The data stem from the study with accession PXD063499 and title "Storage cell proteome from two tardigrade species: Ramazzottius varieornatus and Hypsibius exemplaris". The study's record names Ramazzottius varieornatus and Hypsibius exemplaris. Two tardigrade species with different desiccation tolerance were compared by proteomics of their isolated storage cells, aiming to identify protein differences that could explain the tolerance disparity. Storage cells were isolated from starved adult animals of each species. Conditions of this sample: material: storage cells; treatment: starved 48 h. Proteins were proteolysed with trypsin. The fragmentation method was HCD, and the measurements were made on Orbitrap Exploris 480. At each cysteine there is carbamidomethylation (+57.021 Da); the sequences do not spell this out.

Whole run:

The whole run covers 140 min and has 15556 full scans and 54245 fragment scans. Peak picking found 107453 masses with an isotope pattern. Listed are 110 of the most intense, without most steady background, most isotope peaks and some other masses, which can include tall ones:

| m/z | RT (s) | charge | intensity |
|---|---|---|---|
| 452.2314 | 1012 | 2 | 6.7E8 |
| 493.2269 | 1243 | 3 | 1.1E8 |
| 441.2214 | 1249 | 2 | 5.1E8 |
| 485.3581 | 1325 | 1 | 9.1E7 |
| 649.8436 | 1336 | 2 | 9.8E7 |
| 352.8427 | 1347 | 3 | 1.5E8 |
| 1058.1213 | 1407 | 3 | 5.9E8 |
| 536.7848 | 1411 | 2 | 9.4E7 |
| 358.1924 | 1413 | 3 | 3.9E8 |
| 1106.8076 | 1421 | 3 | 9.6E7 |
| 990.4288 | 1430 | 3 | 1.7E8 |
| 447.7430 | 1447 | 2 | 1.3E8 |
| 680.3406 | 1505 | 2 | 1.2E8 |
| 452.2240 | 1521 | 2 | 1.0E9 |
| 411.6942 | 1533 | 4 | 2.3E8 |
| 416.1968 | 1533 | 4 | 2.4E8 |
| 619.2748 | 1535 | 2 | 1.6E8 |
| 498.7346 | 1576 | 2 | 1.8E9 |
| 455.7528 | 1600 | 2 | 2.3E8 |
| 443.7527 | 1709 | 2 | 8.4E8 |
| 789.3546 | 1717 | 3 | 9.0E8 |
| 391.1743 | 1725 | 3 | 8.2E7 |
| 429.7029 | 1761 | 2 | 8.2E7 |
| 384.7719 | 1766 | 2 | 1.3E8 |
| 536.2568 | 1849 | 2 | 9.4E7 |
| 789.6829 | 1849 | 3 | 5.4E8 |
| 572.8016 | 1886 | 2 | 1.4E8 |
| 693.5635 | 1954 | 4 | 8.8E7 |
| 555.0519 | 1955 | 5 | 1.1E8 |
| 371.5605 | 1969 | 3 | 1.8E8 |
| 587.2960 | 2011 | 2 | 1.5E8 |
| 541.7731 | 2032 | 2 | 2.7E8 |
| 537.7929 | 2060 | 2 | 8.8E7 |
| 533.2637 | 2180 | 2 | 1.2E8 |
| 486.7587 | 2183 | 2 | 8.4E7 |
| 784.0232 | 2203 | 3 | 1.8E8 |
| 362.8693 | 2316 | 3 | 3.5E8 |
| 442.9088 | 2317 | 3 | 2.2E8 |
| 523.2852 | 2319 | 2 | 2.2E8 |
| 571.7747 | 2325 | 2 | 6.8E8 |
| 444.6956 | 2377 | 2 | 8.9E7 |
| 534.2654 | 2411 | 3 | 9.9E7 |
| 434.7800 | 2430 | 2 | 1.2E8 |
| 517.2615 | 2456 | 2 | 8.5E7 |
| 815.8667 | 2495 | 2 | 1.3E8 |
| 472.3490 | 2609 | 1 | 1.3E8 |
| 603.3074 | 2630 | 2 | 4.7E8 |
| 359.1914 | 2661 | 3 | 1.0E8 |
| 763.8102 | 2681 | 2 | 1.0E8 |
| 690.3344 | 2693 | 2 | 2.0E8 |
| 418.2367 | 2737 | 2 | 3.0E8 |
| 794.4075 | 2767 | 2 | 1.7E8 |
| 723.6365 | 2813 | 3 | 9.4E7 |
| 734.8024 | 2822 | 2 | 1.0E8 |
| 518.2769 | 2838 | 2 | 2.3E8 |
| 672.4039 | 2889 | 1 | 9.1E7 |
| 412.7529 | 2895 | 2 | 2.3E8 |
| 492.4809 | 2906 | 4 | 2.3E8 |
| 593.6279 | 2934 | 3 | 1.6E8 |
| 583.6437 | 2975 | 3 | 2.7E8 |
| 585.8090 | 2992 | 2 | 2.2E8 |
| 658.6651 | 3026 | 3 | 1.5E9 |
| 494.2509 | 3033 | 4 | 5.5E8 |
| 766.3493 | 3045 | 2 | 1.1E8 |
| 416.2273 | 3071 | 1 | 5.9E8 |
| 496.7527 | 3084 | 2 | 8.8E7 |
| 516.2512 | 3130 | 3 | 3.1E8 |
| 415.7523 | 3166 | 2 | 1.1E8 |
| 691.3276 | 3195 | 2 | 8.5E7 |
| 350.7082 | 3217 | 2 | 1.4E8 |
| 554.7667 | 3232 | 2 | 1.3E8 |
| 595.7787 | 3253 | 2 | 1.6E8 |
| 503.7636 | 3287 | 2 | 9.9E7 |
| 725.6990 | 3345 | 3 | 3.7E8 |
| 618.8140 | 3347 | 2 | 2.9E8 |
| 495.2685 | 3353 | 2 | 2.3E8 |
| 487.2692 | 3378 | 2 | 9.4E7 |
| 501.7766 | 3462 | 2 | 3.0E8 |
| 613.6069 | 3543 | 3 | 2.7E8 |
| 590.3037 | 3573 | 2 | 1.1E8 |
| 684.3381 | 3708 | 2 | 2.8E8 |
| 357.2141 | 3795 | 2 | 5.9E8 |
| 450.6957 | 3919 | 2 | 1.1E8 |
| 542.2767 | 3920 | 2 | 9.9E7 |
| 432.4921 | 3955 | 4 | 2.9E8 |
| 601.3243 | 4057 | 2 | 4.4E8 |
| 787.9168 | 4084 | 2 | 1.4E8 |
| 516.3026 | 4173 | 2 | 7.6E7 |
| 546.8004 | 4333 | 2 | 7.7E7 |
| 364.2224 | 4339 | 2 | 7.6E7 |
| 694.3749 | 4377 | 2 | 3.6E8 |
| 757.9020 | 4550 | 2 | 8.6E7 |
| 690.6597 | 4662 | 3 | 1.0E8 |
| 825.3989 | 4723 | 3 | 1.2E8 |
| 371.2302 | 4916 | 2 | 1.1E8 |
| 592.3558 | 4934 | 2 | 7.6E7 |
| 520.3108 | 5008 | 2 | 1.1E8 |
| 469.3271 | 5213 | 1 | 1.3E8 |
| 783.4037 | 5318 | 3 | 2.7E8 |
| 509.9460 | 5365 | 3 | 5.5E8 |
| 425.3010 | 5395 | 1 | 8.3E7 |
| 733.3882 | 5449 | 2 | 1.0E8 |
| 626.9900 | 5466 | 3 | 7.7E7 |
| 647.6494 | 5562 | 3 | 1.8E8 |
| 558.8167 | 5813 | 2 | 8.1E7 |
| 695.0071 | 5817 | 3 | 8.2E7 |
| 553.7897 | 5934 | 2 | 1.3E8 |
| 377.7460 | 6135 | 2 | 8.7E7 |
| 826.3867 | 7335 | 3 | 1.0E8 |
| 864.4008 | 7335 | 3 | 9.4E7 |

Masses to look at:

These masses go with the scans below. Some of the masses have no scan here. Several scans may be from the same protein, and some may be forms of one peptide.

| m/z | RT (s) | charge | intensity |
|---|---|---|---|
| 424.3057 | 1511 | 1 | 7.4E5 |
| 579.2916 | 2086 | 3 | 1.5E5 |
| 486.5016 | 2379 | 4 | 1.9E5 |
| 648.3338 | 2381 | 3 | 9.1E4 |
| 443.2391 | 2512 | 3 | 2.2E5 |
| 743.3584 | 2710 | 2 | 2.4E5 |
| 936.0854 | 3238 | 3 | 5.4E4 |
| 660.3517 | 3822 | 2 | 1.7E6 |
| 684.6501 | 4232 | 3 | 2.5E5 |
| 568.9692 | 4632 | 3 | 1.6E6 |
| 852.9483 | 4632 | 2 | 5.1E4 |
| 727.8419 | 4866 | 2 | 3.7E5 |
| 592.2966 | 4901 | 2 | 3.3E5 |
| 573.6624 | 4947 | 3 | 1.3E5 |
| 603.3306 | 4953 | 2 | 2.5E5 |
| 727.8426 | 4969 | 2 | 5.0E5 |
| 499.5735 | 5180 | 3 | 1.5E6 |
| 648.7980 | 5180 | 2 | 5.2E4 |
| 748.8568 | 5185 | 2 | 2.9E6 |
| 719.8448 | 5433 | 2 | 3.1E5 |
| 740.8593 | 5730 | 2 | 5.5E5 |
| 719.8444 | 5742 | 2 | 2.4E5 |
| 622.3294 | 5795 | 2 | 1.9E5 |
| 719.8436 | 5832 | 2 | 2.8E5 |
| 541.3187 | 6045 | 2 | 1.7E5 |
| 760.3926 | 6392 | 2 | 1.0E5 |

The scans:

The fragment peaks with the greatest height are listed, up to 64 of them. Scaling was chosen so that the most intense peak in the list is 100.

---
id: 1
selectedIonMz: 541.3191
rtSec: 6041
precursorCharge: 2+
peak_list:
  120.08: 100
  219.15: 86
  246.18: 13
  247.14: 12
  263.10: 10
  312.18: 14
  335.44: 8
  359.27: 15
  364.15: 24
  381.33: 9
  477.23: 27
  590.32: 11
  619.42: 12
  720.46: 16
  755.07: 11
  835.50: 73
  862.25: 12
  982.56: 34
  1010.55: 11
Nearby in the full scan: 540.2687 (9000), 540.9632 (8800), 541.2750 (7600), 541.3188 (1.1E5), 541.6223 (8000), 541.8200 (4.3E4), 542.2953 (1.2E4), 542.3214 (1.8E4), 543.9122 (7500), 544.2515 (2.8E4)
Matched peaks: y2 (246.18); y3 (359.27); y5 (619.42); y6 (720.46); y7 (835.50); y8 (982.56); b2 (247.14); a2 (219.15); internal-FD (263.10); internal-FDT (364.15); internal-DTFL (477.23); immonium F (120.08)
Proposed peptides: {"VFDTFLLVK": "very strong, 98%"}
From: Beta-galactosidase (RvY_10003-1, A0A1D1VBA5)

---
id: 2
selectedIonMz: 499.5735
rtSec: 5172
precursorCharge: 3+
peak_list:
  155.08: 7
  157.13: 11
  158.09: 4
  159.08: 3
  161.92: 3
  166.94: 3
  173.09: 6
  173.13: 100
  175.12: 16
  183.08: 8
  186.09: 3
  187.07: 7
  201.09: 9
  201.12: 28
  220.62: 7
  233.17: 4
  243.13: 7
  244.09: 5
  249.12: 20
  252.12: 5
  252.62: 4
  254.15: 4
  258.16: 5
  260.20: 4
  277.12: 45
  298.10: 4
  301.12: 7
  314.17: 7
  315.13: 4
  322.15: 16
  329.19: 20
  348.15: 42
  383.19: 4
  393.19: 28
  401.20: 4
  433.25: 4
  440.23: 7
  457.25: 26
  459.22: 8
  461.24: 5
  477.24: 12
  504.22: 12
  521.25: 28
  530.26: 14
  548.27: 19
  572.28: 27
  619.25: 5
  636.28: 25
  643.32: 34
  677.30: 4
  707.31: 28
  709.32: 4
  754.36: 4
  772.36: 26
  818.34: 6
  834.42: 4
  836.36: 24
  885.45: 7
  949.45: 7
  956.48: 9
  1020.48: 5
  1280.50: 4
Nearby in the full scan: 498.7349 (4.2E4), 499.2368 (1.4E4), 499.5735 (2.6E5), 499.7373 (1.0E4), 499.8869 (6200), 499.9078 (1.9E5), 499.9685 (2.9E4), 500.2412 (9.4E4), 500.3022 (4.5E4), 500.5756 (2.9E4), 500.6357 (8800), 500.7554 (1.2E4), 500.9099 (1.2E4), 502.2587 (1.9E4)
Matched peaks: y1 (175.12); y2 (322.15); y3 (393.19); y4 (521.25); y5 (636.28); y6 (707.31); y7 (836.36); y8 (949.45); y9 (1020.48); b2 (201.12); b4 (477.24); b5 (548.27); y1-NH3 (158.09); y2-CH4SO (258.16); y3-CH4SO (329.19); y4-CH4SO (457.25); y4-NH3 (504.22); y4-NH3++ (252.62); y5-CH4SO (572.28); y5-NH3 (619.25); y7-CH4SO (772.36); y7-H2O (818.34); y8-CH4SO (885.45); y9-CH4SO (956.48); b4-H2O (459.22); b5-H2O (530.26); a2 (173.13); internal-AD-CO (159.08); internal-EA-CO (173.09); internal-EA-H2O (183.08); internal-AD (187.07); internal-EA (201.09); internal-IE (243.13); internal-DQ (244.09); internal-FE-CO (249.12); internal-FE (277.12); internal-EAI (314.17); internal-ADQ (315.13); internal-FEA (348.15)
Proposed peptides: {"SLFEAIEADQAM[+15.9949]R": "very strong, 99%"}
From: 4-hydroxyphenylpyruvate dioxygenase (RvY_09880-1, A0A1D1VAW0)

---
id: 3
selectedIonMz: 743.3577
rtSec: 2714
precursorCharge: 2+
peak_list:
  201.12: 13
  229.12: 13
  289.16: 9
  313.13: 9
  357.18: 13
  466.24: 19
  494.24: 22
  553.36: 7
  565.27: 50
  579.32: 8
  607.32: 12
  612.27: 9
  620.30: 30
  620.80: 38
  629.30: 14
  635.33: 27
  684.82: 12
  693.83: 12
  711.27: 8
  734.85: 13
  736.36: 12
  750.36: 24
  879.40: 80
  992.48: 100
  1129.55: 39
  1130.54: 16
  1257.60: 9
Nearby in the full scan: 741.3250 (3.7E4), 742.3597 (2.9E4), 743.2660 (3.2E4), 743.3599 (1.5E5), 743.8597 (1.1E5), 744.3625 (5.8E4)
Matched peaks: y3 (289.16); y6 (635.33); y7 (750.36); y8 (879.40); y9 (992.48); y10 (1129.55); y10++ (565.27); y11 (1257.60); y11++ (629.30); y12++ (693.83); b2 (229.12); b3 (357.18); b4 (494.24); b5 (607.32); b6 (736.36); y11-H2O++ (620.30); y11-NH3++ (620.80); y12-H2O++ (684.82); a2 (201.12); a4 (466.24); a5 (579.32); parent-NH3++ (734.85)
Proposed peptides: {"VEQHLEDQFAGGR": "very strong, 99%"}
From: Small ribosomal subunit protein eS8 (RvY_19496-0, A0A1D1W9H7)

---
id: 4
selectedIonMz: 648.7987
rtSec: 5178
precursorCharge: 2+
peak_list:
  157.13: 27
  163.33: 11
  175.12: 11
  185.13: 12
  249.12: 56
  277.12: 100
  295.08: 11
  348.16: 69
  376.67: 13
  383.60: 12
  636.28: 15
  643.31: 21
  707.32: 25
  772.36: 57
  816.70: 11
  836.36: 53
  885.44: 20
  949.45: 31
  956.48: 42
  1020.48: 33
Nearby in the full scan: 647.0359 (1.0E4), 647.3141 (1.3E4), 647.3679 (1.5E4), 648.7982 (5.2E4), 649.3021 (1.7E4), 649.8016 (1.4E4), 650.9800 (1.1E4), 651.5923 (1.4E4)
Compared with scan 2, this peptide measures about 200.12 Da lighter. The two peak together, so the shorter may have broken off the longer in the ion source. Recurring here: scan 2's y1, y5, y6, y7, y8 and y9. Shifted by that mass: that scan's b4 to 277.12 (b2 here), b5 to 348.16 (b3 here).
Matched peaks: y1 (175.12); y5 (636.28); y6 (707.32); y7 (836.36); y8 (949.45); y9 (1020.48); b2 (277.12); b3 (348.16); y7-CH4SO (772.36); y9-CH4SO (956.48); b6-H2O (643.31); a2 (249.12); internal-AI-CO (157.13); internal-AI (185.13)
Proposed peptides: {"FEAIEADQAM[+15.9949]R": "very strong, 99%"}
From: 4-hydroxyphenylpyruvate dioxygenase (RvY_09880-1, A0A1D1VAW0)

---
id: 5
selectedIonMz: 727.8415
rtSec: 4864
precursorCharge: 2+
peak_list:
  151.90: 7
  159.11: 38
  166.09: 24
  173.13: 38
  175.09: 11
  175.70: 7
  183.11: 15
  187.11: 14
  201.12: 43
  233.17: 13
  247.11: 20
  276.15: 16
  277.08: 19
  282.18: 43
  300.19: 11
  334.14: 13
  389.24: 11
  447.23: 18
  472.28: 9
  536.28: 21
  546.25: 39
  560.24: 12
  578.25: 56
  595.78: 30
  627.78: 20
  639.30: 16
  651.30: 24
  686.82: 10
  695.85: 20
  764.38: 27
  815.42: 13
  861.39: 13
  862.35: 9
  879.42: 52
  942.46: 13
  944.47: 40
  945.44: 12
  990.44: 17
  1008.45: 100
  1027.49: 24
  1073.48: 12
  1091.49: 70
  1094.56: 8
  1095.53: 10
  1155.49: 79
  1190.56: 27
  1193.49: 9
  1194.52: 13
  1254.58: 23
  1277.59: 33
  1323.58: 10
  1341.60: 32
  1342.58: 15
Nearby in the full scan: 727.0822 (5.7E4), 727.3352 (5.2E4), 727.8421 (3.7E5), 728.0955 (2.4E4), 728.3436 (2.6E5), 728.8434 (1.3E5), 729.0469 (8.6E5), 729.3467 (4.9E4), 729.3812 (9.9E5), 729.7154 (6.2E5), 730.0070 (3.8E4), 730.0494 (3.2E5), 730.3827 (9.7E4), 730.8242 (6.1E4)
Matched peaks: y2 (276.15); y3 (389.24); y4 (536.28); y5 (651.30); y6 (764.38); y7 (879.42); y8 (1008.45); y9 (1155.49); y9++ (578.25); y10 (1254.58); y10++ (627.78); y11 (1341.60); b2 (201.12); b3 (300.19); b4 (447.23); y4-CH4SO (472.28); y7-CH4SO (815.42); y7-H2O (861.39); y8-H2O (990.44); y9-CH4SO++ (546.25); y10-CH4SO (1190.56); y10-CH4SO++ (595.78); y11-CH4SO (1277.59); y11-H2O (1323.58); b2-H2O (183.11); b3-H2O (282.18); a2 (173.13); parent-CH4SO++ (695.85); internal-SV-CO (159.11); internal-SV (187.11); internal-VM[+15.9949] (247.11); internal-M[+15.9949]E (277.08); internal-SVM[+15.9949] (334.14)
Proposed peptides: {"ISVM[+15.9949]EDLDM[+15.9949]LEK": "very strong, 99%"}
From: 4-hydroxyphenylpyruvate dioxygenase (RvY_09880-1, A0A1D1VAW0)

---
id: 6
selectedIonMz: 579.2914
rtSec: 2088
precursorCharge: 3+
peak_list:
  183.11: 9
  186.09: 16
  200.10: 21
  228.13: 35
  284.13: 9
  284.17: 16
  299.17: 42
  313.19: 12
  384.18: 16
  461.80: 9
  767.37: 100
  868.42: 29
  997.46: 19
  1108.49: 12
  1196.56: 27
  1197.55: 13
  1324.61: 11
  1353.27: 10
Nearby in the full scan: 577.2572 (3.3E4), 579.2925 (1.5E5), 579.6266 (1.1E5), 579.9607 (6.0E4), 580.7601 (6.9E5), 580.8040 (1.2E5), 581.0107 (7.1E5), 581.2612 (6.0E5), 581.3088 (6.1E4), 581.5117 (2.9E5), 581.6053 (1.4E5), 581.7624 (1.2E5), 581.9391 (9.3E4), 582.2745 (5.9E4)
Matched peaks: y2 (284.17); y6 (767.37); y6++ (384.18); y7 (868.42); y8 (997.46); y10 (1196.56); y11 (1324.61); b2 (228.13); b3 (299.17); y9-NH3 (1108.49); internal-NA (186.09); internal-QA (200.10); internal-AIQ (313.19)
Proposed peptides: {"INAIQAQETPEEQHK": "very strong, 99%"}
From: Cullin-4 (RvY_12652-1, A0A1D1VTY5)

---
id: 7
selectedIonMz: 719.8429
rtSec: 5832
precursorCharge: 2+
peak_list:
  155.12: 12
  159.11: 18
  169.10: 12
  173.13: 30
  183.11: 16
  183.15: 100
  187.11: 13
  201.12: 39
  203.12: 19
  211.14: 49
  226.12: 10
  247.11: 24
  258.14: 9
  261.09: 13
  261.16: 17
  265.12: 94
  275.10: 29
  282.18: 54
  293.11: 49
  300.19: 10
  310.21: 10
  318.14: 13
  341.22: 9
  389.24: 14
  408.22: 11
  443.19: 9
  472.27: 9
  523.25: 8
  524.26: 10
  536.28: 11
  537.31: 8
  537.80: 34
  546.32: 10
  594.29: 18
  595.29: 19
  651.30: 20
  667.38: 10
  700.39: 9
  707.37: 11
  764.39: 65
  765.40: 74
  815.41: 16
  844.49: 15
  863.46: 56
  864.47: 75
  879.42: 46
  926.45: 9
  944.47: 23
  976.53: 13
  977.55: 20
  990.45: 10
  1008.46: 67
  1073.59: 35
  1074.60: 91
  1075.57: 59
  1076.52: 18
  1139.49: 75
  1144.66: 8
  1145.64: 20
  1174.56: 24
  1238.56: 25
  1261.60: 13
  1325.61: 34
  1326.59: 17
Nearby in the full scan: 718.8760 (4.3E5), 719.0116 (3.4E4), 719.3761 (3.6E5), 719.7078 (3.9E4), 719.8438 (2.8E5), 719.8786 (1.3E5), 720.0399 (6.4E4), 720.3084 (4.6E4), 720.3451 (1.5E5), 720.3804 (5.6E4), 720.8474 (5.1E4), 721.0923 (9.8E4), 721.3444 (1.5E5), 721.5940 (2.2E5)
Compared with scan 5, this peptide measures about 16.00 Da lighter. The peaks in common include scan 5's b2, b3, y3, y4, y5, y6, y7 and y8. Moved by the same mass: that scan's y9 to 1139.49, y10 to 1238.56, y11 to 1325.61.
Matched peaks: y3 (389.24); y4 (536.28); y5 (651.30); y6 (764.39); y7 (879.42); y8 (1008.46); y9 (1139.49); y10 (1238.56); y11 (1325.61); b2 (201.12); b3 (300.19); y2-H2O (258.14); y6-CH4SO (700.39); y8-H2O (990.45); y10-CH4SO (1174.56); y11-CH4SO (1261.60); b2-H2O (183.11); b3-H2O (282.18); a2 (173.13)
Proposed peptides: {"ISVMEDLDM[+15.9949]LEK": "very strong, 99%"}
From: 4-hydroxyphenylpyruvate dioxygenase (RvY_09880-1, A0A1D1VAW0)

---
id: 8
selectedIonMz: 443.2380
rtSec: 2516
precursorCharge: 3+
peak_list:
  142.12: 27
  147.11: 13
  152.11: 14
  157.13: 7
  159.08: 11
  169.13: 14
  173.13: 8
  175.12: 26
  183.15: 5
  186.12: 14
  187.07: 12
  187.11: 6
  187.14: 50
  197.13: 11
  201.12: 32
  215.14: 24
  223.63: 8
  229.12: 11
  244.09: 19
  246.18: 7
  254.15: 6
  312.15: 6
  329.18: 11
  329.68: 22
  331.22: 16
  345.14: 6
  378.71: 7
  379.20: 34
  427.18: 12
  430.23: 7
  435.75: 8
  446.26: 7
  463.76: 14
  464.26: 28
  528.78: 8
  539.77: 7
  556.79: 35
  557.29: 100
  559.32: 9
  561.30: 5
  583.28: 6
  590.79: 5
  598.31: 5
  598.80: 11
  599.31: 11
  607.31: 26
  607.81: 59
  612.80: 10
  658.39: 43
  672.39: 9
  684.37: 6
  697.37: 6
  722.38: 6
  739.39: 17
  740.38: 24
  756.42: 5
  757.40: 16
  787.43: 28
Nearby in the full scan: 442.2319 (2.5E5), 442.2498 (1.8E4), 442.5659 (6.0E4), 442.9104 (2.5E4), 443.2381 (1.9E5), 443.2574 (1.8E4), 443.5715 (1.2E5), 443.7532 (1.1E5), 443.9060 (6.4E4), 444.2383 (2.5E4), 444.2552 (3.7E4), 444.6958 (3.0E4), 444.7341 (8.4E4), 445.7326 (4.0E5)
Matched peaks: none
Proposed peptides: unassigned

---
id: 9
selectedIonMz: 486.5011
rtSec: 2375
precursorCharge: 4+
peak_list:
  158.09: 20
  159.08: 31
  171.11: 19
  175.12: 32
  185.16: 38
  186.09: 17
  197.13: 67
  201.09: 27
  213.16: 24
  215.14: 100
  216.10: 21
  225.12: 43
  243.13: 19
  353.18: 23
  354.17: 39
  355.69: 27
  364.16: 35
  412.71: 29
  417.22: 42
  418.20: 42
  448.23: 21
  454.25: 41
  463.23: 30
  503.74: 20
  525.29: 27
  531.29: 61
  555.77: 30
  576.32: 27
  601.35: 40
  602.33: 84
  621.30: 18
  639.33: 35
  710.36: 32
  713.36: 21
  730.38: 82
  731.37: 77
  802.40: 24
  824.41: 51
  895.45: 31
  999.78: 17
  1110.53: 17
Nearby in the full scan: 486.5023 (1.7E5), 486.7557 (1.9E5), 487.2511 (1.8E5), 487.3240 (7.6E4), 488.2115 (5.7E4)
Matched peaks: y1 (175.12); y4 (454.25); y5 (525.29); y6 (639.33); y7 (710.36); y7++ (355.69); y8 (824.41); y8++ (412.71); y9 (895.45); y9++ (448.23); y11 (1110.53); y11++ (555.77); b2 (159.08); b6 (621.30); y1-NH3 (158.09); y10-NH3++ (503.74); internal-PEH (364.16); internal-PEHV (463.23); internal-PEHVI (576.32)
Proposed peptides: {"ASPEHVIVSQANANAHAAR": "very strong, 99%"}
From: ATP-dependent RNA helicase (RvY_07950-1, A0A1D1V442)

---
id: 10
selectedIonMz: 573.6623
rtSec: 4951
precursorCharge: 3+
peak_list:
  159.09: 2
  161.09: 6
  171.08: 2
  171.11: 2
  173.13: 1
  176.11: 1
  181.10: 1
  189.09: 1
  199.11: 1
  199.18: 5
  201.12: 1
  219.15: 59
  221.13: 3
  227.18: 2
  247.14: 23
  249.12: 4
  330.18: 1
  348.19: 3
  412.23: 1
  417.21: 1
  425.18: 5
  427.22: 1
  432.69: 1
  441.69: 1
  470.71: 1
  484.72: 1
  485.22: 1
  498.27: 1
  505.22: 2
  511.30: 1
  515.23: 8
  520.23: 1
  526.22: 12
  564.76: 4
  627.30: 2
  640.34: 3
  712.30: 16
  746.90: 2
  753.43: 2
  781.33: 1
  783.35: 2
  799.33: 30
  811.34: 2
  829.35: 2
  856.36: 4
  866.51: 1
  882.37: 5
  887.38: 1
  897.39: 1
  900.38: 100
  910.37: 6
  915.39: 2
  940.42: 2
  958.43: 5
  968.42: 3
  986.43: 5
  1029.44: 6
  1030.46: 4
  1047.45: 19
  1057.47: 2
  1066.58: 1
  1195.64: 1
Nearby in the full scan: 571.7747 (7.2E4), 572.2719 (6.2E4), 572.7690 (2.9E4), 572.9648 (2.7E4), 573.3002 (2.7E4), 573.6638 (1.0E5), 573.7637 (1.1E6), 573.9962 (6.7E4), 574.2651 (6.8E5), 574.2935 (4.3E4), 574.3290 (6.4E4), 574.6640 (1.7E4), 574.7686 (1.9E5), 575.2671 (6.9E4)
Matched peaks: y3 (412.23); y4 (511.30); y5 (640.34); y6 (753.43); y7 (866.51); y9 (1066.58); y10 (1195.64); y13++ (746.90); y13+++ (498.27); b2 (227.18); a2 (199.18)
Proposed peptides: {"LLPTVEAELIEVHQK": "strong, 90%"}
From: Cullin-4 (RvY_12652-1, A0A1D1VTY5)

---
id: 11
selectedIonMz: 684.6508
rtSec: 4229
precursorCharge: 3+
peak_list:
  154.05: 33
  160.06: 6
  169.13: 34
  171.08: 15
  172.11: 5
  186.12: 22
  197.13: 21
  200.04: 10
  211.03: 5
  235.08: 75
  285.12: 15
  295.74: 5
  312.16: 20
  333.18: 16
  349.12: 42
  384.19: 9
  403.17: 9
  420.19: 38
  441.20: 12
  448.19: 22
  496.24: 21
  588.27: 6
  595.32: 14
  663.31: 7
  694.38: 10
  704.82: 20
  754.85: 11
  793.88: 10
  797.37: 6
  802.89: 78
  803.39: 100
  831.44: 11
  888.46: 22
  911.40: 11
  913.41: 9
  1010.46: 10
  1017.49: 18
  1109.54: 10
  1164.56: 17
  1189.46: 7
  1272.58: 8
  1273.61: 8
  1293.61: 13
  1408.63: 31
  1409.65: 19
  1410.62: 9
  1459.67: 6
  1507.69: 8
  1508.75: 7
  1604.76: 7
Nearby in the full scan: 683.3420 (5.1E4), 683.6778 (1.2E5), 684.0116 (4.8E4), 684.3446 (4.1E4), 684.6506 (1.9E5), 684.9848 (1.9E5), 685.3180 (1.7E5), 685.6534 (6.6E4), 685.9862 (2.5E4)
Matched peaks: y3 (333.18); y4 (496.24); y5 (595.32); y6 (694.38); y7 (831.44); y8 (888.46); y9 (1017.49); y10 (1164.56); y11 (1293.61); y12 (1408.63); y12++ (704.82); y13 (1507.69); y14 (1604.76); y14++ (802.89); b2 (235.08); b3 (349.12); b4 (448.19); y14-H2O++ (793.88); b2-CH4SO (171.08); b3-CH4SO (285.12); b4-CH4SO (384.19); a4 (420.19); parent-CH4SO+++ (663.31); internal-VP-CO (169.13); internal-VP (197.13); internal-PVD (312.16); internal-PVDE (441.20); internal-PVDEF (588.27); y14++ isotope (803.39)
Proposed peptides: {"SM[+15.9949]NVPVDEFEGHVVYGEK": "very strong, 99%"}
From: ATP-dependent RNA helicase (RvY_07950-1, A0A1D1V442)

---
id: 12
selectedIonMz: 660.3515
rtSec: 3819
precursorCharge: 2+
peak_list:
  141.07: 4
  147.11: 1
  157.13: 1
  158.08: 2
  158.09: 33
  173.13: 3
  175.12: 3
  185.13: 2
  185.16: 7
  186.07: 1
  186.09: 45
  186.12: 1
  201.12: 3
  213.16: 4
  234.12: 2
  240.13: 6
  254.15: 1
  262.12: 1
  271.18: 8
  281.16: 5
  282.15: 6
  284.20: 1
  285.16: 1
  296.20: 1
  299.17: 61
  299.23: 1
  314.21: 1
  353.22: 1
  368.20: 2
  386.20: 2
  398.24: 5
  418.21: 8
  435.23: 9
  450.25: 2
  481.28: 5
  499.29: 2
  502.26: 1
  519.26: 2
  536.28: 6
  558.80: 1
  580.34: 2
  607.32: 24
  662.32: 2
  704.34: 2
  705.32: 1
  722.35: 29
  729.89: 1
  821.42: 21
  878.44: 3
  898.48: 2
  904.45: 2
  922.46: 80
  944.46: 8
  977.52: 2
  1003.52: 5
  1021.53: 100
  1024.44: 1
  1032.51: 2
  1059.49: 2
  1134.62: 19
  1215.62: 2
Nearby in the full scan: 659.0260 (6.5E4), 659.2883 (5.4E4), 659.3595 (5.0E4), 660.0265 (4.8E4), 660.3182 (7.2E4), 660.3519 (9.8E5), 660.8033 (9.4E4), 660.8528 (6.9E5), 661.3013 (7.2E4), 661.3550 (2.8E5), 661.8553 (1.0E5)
Matched peaks: y1 (175.12); y3 (435.23); y4 (536.28); y5 (607.32); y6 (722.35); y7 (821.42); y8 (922.46); y9 (1021.53); y10 (1134.62); b2 (186.09); b3 (299.17); b4 (398.24); b5 (499.29); y3-NH3 (418.21); y4-NH3 (519.26); y6-H2O (704.34); y6-NH3 (705.32); y8-H2O (904.45); y9-H2O (1003.52); y9-H2O++ (502.26); y10-H2O++ (558.80); b3-H2O (281.16); b3-NH3 (282.15); b5-H2O (481.28); b6-H2O (580.34); a2 (158.09); a3 (271.18); internal-AI-CO (157.13); internal-VT-CO (173.13); internal-AI (185.13); internal-IV-CO (185.16); internal-VT (201.12); internal-IV (213.16); internal-AIV (284.20); internal-IVT-H2O (296.20); internal-IVT (314.21)
Proposed peptides: {"NAIVTVDATPYR": "very strong, 99%"}
From: Small ribosomal subunit protein eS8 (RvY_19496-0, A0A1D1W9H7)

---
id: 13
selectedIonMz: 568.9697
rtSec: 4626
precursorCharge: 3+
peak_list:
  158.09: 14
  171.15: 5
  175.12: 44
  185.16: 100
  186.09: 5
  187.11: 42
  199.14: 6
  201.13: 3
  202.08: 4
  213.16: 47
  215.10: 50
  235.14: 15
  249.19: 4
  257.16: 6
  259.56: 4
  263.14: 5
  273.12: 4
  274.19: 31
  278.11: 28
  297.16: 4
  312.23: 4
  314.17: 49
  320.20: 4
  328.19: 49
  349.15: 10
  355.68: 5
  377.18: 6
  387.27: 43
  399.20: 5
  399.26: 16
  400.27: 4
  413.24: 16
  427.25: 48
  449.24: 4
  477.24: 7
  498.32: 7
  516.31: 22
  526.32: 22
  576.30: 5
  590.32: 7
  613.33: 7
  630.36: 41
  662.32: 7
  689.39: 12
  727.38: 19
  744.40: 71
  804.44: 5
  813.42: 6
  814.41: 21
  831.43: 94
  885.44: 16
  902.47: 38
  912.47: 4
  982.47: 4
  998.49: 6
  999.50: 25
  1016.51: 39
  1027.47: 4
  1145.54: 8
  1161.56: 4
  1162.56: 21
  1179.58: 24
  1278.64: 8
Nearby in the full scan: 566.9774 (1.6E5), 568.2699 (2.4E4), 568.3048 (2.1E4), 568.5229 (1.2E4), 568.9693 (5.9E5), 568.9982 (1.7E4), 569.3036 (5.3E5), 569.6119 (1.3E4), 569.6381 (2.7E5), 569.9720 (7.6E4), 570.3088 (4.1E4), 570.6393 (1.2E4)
Matched peaks: y1 (175.12); y2 (274.19); y3 (387.27); y4 (516.31); y5 (630.36); y6 (744.40); y7 (831.43); y8 (902.47); y9 (1016.51); y10 (1179.58); y11 (1278.64); b2 (213.16); b3 (328.19); b4 (427.25); b5 (526.32); b6 (689.39); y1-NH3 (158.09); y2-NH3 (257.16); y5-NH3 (613.33); y6-NH3 (727.38); y7-H2O (813.42); y7-NH3 (814.41); y8-NH3 (885.44); y9-H2O (998.49); y10-H2O (1161.56); a2 (185.16); internal-VV-CO (171.15); internal-NA (186.09); internal-VD-CO (187.11); internal-VV (199.14); internal-SN (202.08); internal-VD (215.10); internal-VY-CO (235.14); internal-VY (263.14); internal-NAS (273.12); internal-YN (278.11); internal-VDV (314.17); internal-YNA (349.15); internal-VYN (377.18); internal-VDVV (413.24); internal-DVVY (477.24)
Proposed peptides: {"IVDVVYNASNNELVR": "very strong, 99%"}
From: Small ribosomal subunit protein eS8 (RvY_19496-0, A0A1D1W9H7)

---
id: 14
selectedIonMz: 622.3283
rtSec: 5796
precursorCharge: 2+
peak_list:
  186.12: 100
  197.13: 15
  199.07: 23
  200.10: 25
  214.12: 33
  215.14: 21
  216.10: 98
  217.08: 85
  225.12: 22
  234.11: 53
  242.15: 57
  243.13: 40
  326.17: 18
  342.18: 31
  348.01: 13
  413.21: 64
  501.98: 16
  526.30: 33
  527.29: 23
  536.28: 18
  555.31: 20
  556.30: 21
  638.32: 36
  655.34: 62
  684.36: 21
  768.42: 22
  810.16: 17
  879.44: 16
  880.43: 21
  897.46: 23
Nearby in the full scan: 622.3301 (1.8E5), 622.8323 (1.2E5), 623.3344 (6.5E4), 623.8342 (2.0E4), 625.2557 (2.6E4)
Matched peaks: y2 (234.11); b2 (214.12); b3 (342.18); b4 (413.21); b5 (526.30); b6 (655.34); b7 (768.42); b8 (897.46); y2-H2O (216.10); y2-NH3 (217.08); b6-NH3 (638.32); b8-NH3 (880.43); a2 (186.12); internal-QA (200.10); internal-LE-CO (215.14); internal-LE-H2O (225.12); internal-LQ (242.15); internal-LE (243.13)
Proposed peptides: {"NVQALEIELQS": "very strong, 99%"}

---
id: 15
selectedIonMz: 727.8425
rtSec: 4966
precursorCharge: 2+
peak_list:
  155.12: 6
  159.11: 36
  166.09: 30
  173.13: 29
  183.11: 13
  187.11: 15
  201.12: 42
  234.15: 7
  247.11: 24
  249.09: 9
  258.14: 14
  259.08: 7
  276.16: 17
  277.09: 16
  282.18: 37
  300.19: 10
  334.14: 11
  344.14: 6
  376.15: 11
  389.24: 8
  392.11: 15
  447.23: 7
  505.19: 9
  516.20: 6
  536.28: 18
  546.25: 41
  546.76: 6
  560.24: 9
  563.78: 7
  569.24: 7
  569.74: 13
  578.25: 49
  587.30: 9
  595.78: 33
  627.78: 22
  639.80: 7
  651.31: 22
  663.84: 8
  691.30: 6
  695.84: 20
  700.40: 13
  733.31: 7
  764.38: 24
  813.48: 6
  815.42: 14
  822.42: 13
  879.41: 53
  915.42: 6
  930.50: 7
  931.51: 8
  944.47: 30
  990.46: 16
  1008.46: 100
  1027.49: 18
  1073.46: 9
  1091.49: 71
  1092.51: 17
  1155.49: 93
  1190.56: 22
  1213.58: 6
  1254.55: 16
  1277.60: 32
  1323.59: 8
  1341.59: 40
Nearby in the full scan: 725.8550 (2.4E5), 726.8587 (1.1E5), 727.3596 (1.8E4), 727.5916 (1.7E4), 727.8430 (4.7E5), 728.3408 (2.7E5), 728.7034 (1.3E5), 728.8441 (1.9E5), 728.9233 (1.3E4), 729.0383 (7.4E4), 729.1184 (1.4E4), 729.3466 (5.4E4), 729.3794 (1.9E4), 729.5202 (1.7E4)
Same precursor as scan 5, but 2 min later. The peaks in common include scan 5's y6, y7, y8, y9, y9++, y10, y10++ and y11.
Matched peaks: y2 (276.16); y3 (389.24); y4 (536.28); y5 (651.31); y6 (764.38); y7 (879.41); y8 (1008.46); y9 (1155.49); y9++ (578.25); y10 (1254.55); y10++ (627.78); y11 (1341.59); b2 (201.12); b3 (300.19); b4 (447.23); b6 (691.30); y2-H2O (258.14); y7-CH4SO (815.42); y8-H2O (990.46); y9-CH4SO (1091.49); y9-CH4SO++ (546.25); y9-H2O++ (569.24); y9-NH3++ (569.74); y10-CH4SO (1190.56); y10-CH4SO++ (595.78); y11-CH4SO (1277.60); y11-H2O (1323.59); b2-H2O (183.11); b3-H2O (282.18); a2 (173.13); parent-CH4SO++ (695.84); internal-SV-CO (159.11); internal-SV (187.11); internal-VM[+15.9949] (247.11); internal-M[+15.9949]E-CO (249.09); internal-M[+15.9949]E-H2O (259.08); internal-M[+15.9949]E (277.09); internal-SVM[+15.9949] (334.14); internal-VM[+15.9949]E (376.15); internal-M[+15.9949]ED (392.11)
Proposed peptides: {"ISVM[+15.9949]EDLDM[+15.9949]LEK": "very strong, 99%"}
From: 4-hydroxyphenylpyruvate dioxygenase (RvY_09880-1, A0A1D1VAW0)

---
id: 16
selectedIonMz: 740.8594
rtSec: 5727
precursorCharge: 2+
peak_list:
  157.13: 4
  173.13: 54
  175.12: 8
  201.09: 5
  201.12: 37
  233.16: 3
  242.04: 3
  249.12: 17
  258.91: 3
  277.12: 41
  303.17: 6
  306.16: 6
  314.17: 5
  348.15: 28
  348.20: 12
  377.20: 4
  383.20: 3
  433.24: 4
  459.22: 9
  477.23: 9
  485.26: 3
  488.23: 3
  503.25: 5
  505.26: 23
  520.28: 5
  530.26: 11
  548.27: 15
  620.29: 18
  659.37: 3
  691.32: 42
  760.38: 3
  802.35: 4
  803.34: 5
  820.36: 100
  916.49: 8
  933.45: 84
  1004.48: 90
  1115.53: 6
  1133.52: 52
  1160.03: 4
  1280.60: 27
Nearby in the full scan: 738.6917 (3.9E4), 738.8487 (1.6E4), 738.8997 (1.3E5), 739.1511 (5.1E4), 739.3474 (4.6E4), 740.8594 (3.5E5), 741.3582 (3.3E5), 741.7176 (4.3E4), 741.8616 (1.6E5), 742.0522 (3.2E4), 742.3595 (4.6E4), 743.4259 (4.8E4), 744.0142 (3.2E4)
Compared with scan 2, this peptide measures about 15.99 Da lighter. Shared peaks include scan 2's b2, b4, b5 and y1. Moved by the same mass: that scan's y2 to 306.16, y3 to 377.20, y4 to 505.26, y5 to 620.29, y6 to 691.32.
Matched peaks: y1 (175.12); y2 (306.16); y3 (377.20); y4 (505.26); y5 (620.29); y6 (691.32); y7 (820.36); y8 (933.45); y9 (1004.48); y10 (1133.52); y11 (1280.60); b2 (201.12); b3 (348.20); b4 (477.23); b5 (548.27); y4-NH3 (488.23); y7-H2O (802.35); y7-NH3 (803.34); b4-H2O (459.22); b5-H2O (530.26); a2 (173.13); a5 (520.28); internal-EA (201.09); internal-FE-CO (249.12); internal-FE (277.12); internal-EAI (314.17)
Proposed peptides: {"SLFEAIEADQAMR": "very strong, 99%"}
From: 4-hydroxyphenylpyruvate dioxygenase (RvY_09880-1, A0A1D1VAW0)

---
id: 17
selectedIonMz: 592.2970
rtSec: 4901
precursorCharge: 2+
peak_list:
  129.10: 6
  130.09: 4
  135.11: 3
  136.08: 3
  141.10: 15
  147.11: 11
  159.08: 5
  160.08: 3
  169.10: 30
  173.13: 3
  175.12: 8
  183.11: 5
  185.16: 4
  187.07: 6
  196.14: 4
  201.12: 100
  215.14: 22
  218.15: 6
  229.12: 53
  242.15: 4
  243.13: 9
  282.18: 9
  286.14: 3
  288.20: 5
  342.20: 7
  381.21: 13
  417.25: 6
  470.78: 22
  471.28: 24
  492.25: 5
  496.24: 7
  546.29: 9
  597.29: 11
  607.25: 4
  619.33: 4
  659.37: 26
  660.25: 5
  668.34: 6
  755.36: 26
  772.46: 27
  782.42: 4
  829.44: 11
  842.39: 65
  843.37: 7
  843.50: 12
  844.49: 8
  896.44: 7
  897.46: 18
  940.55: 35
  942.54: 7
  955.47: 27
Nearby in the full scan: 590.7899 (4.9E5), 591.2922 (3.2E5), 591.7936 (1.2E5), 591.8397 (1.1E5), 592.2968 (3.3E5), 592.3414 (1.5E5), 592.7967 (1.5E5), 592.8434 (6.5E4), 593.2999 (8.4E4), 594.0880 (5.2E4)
Matched peaks: y1 (147.11); y2 (218.15); y3 (381.21); y4 (496.24); y5 (597.29); y6 (668.34); y7 (755.36); y8 (842.39); y9 (955.47); b2 (229.12); b3 (342.20); y1-H2O (129.10); y1-NH3 (130.09); a2 (201.12); internal-SA (159.08); immonium Y (136.08)
Proposed peptides: {"DLLSSATDYAK": "very strong, 99%"}
From: UBX domain-containing protein 4 (RvY_10363-1, A0A1D1VCH9)

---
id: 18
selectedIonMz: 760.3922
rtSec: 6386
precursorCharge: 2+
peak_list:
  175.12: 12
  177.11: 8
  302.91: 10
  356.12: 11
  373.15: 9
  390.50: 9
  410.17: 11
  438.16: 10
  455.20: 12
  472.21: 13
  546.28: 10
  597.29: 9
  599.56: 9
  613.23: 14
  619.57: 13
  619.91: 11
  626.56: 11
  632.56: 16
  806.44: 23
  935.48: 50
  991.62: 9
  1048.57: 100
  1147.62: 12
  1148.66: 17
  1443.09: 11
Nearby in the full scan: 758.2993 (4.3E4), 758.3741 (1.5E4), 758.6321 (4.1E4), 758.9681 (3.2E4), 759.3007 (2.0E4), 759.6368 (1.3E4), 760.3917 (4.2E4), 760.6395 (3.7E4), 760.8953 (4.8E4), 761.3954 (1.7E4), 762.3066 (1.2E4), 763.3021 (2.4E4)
Matched peaks: y1 (175.12); y4 (546.28); y6 (806.44); y7 (935.48); y8 (1048.57); y9 (1147.62); b4 (373.15); b5 (472.21); b4-NH3 (356.12); b5-NH3 (455.20)
Proposed peptides: {"GSNNVIELFELER": "very strong, 99%"}
From: Beta-galactosidase (RvY_10003-1, A0A1D1VBA5)

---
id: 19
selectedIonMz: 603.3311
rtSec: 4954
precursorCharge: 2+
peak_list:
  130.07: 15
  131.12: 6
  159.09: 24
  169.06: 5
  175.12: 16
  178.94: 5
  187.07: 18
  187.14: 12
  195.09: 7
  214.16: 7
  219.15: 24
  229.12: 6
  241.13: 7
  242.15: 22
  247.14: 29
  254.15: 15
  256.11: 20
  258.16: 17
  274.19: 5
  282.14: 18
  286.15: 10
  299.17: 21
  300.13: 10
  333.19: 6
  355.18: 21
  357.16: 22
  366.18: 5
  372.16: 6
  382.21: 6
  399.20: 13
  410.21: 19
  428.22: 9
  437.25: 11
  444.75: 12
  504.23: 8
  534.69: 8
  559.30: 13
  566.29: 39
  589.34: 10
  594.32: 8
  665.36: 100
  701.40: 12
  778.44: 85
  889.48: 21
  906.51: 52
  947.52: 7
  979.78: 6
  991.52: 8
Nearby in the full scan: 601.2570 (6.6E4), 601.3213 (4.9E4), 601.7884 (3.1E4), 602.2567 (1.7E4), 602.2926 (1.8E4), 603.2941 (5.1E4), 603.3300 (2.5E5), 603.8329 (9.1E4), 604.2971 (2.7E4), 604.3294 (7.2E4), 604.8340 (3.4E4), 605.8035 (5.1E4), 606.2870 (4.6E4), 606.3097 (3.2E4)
Matched peaks: y1 (175.12); y2 (274.19); y3 (437.25); y4 (566.29); y5 (665.36); y5++ (333.19); y6 (778.44); y7 (906.51); b2 (187.07); b4 (428.22); y7-NH3 (889.48); y7-H2O++ (444.75); b2-H2O (169.06); b3-H2O (282.14); b4-H2O (410.21); parent-H2O++ (594.32); internal-LQ-CO (214.16); internal-VE (229.12); internal-LQ (242.15); internal-GLQ (299.17)
Proposed peptides: {"EGLQIVEYVR": "very strong, 99%"}
From: Arginase (RvY_10518-1, A0A1D1VD08)

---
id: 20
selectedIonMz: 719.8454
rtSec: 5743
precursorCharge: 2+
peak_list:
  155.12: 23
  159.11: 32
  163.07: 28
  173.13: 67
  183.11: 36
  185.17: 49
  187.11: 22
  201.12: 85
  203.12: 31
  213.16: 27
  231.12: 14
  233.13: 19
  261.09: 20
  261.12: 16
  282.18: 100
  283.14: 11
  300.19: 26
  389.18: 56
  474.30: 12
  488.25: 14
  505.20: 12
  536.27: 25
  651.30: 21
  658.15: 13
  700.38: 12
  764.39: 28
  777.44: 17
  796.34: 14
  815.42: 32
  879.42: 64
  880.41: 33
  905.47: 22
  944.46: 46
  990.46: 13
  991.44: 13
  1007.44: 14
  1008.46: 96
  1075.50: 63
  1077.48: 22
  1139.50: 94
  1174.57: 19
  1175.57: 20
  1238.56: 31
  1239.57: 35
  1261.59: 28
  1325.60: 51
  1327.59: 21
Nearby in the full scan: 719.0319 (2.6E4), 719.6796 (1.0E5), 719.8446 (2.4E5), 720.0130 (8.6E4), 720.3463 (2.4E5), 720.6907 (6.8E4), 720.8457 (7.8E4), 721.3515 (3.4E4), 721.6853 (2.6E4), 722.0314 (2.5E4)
The same precursor as scan 7. Shared peaks include scan 7's y4, y5, y6, y7, y8, y9, y10 and y11.
Matched peaks: y4 (536.27); y5 (651.30); y6 (764.39); y7 (879.42); y8 (1008.46); y9 (1139.50); y10 (1238.56); y11 (1325.60); b2 (201.12); b3 (300.19); y7-CH4SO (815.42); y8-CH4SO (944.46); y8-NH3 (991.44); y9-CH4SO (1075.50); y10-CH4SO (1174.57); y11-CH4SO (1261.59); b2-H2O (183.11); b3-H2O (282.18); a2 (173.13); internal-SV-CO (159.11); internal-SV (187.11); internal-VM-CO (203.12); internal-VM (231.12); internal-M[+15.9949]L-CO (233.13); internal-ME (261.09); internal-M[+15.9949]L (261.12); internal-DM[+15.9949]LE (505.20); y10-CH4SO isotope (1175.57); y10 isotope (1239.57)
Proposed peptides: {"ISVMEDLDM[+15.9949]LEK": "very strong, 99%"}
From: 4-hydroxyphenylpyruvate dioxygenase (RvY_09880-1, A0A1D1VAW0)

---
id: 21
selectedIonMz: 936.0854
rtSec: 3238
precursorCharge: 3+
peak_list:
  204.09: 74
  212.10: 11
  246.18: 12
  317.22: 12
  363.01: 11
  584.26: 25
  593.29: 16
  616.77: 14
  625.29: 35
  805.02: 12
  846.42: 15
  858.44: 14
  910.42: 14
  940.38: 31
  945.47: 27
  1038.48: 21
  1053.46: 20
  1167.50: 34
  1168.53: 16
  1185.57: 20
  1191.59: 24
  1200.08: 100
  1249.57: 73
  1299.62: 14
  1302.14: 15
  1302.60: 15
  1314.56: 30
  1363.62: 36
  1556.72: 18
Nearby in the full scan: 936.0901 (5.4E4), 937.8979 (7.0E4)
Matched peaks: y2 (246.18); y3 (317.22); y8 (910.42); y9 (1038.48); y11 (1249.57); y11++ (625.29); y12 (1363.62); b9 (940.38); b10 (1053.46); b11 (1167.50); b11++ (584.26); b12 (1314.56); y8-CH4SO (846.42); y11-CH4SO (1185.57); y11-CH4SO++ (593.29); y11-NH3++ (616.77); y12-CH4SO (1299.62); internal-NP (212.10)
Proposed peptides: {"TDGVHSNDNINFQNPNQETM[+15.9949]SEAVK picked at isotope +1": "strong, 90%"}
From: ATP-dependent RNA helicase (RvY_07950-1, A0A1D1V442)

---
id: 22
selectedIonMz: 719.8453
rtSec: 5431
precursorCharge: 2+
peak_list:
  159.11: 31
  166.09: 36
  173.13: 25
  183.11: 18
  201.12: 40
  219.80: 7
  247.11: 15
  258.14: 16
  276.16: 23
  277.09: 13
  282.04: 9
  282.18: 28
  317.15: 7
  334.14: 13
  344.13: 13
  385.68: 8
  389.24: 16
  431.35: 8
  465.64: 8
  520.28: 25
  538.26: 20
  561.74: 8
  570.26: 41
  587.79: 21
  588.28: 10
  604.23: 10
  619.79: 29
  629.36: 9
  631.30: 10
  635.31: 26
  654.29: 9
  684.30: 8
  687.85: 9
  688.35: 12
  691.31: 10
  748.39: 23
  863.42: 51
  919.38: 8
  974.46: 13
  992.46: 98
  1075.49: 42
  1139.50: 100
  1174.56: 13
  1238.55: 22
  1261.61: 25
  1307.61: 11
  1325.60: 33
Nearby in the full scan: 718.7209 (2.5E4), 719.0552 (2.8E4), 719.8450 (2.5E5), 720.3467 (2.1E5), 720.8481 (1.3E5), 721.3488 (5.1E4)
The same precursor as scan 20, but 5 min earlier. A modification may sit on another residue here, which would move the fragments between the two sites. The peaks in common include that scan's b2, y9, y10 and y11.
Matched peaks: y2 (276.16); y3 (389.24); y4 (520.28); y5 (635.31); y6 (748.39); y7 (863.42); y8 (992.46); y9 (1139.50); y9++ (570.26); y10 (1238.55); y10++ (619.79); y11 (1325.60); b2 (201.12); b6 (691.31); y2-H2O (258.14); y8-H2O (974.46); y9-CH4SO++ (538.26); y9-NH3++ (561.74); y10-CH4SO++ (587.79); y11-H2O (1307.61); y11-H2O++ (654.29); b2-H2O (183.11); b3-H2O (282.18); a2 (173.13); internal-VM[+15.9949] (247.11); internal-M[+15.9949]E (277.09); internal-SVM[+15.9949] (334.14)
Proposed peptides: {"ISVM[+15.9949]EDLDMLEK": "very strong, 99%"}
From: 4-hydroxyphenylpyruvate dioxygenase (RvY_09880-1, A0A1D1VAW0)

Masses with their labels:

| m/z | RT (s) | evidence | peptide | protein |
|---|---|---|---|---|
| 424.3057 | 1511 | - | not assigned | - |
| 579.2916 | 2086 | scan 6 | INAIQAQETPEEQHK | Cullin-4 (A0A1D1VTY5) |
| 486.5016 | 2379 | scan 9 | ASPEHVIVSQANANAHAAR | ATP-dependent RNA helicase (A0A1D1V442) |
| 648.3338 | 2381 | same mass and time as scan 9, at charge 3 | ASPEHVIVSQANANAHAAR | ATP-dependent RNA helicase (A0A1D1V442) |
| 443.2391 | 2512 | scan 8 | not assigned | - |
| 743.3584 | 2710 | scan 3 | VEQHLEDQFAGGR | Small ribosomal subunit protein eS8 (A0A1D1W9H7) |
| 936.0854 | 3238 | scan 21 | TDGVHSNDNINFQNPNQETM[+15.9949]SEAVK picked at isotope +1 | ATP-dependent RNA helicase (A0A1D1V442) |
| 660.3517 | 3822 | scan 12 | NAIVTVDATPYR | Small ribosomal subunit protein eS8 (A0A1D1W9H7) |
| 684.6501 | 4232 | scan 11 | SM[+15.9949]NVPVDEFEGHVVYGEK | ATP-dependent RNA helicase (A0A1D1V442) |
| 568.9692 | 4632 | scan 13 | IVDVVYNASNNELVR | Small ribosomal subunit protein eS8 (A0A1D1W9H7) |
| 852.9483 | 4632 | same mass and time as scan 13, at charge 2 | IVDVVYNASNNELVR | Small ribosomal subunit protein eS8 (A0A1D1W9H7) |
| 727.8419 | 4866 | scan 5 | ISVM[+15.9949]EDLDM[+15.9949]LEK | 4-hydroxyphenylpyruvate dioxygenase (A0A1D1VAW0) |
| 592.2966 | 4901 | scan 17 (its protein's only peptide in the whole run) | DLLSSATDYAK | UBX domain-containing protein 4 (A0A1D1VCH9) (rests on one peptide) |
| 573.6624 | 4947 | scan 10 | LLPTVEAELIEVHQK | Cullin-4 (A0A1D1VTY5) |
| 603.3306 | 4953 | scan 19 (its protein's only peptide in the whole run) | EGLQIVEYVR | Arginase (A0A1D1VD08) (rests on one peptide) |
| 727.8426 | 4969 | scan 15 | ISVM[+15.9949]EDLDM[+15.9949]LEK | 4-hydroxyphenylpyruvate dioxygenase (A0A1D1VAW0) |
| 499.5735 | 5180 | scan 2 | SLFEAIEADQAM[+15.9949]R | 4-hydroxyphenylpyruvate dioxygenase (A0A1D1VAW0) |
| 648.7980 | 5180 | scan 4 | FEAIEADQAM[+15.9949]R | 4-hydroxyphenylpyruvate dioxygenase (A0A1D1VAW0) |
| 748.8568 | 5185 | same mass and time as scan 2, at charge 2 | SLFEAIEADQAM[+15.9949]R | 4-hydroxyphenylpyruvate dioxygenase (A0A1D1VAW0) |
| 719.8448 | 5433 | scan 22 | ISVM[+15.9949]EDLDMLEK | 4-hydroxyphenylpyruvate dioxygenase (A0A1D1VAW0) |
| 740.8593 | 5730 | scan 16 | SLFEAIEADQAMR | 4-hydroxyphenylpyruvate dioxygenase (A0A1D1VAW0) |
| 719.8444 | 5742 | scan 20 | ISVMEDLDM[+15.9949]LEK | 4-hydroxyphenylpyruvate dioxygenase (A0A1D1VAW0) |
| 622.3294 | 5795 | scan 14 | NVQALEIELQS | - |
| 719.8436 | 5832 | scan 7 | ISVMEDLDM[+15.9949]LEK | 4-hydroxyphenylpyruvate dioxygenase (A0A1D1VAW0) |
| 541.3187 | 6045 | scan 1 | VFDTFLLVK | Beta-galactosidase (A0A1D1VBA5) |
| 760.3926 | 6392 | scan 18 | GSNNVIELFELER | Beta-galactosidase (A0A1D1VBA5) |

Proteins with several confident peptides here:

- Scans 1 and 18: 2 peptides of Beta-galactosidase (RvY_10003-1, A0A1D1VBA5). These scans cover residues 559-567 and 604-616 of its 655 residues.
- Scans 2, 4, 5, 7, 15, 16, 20 and 22: 3 peptides of 4-hydroxyphenylpyruvate dioxygenase (RvY_09880-1, A0A1D1VAW0). These scans cover residues 309-320 and 367-379 of its 382 residues.
- Scans 3, 12 and 13: 3 peptides of Small ribosomal subunit protein eS8 (RvY_19496-0, A0A1D1W9H7). These scans cover residues 10-24, 31-42 and 90-102 of its 140 residues.
- Scans 6 and 10: 2 peptides of Cullin-4 (RvY_12652-1, A0A1D1VTY5). These scans cover residues 346-360 and 733-747 of its 823 residues.
- Scans 9, 11 and 21: 3 peptides of ATP-dependent RNA helicase (RvY_07950-1, A0A1D1V442). These scans cover residues 263-281, 472-496 and 679-696 of its 740 residues.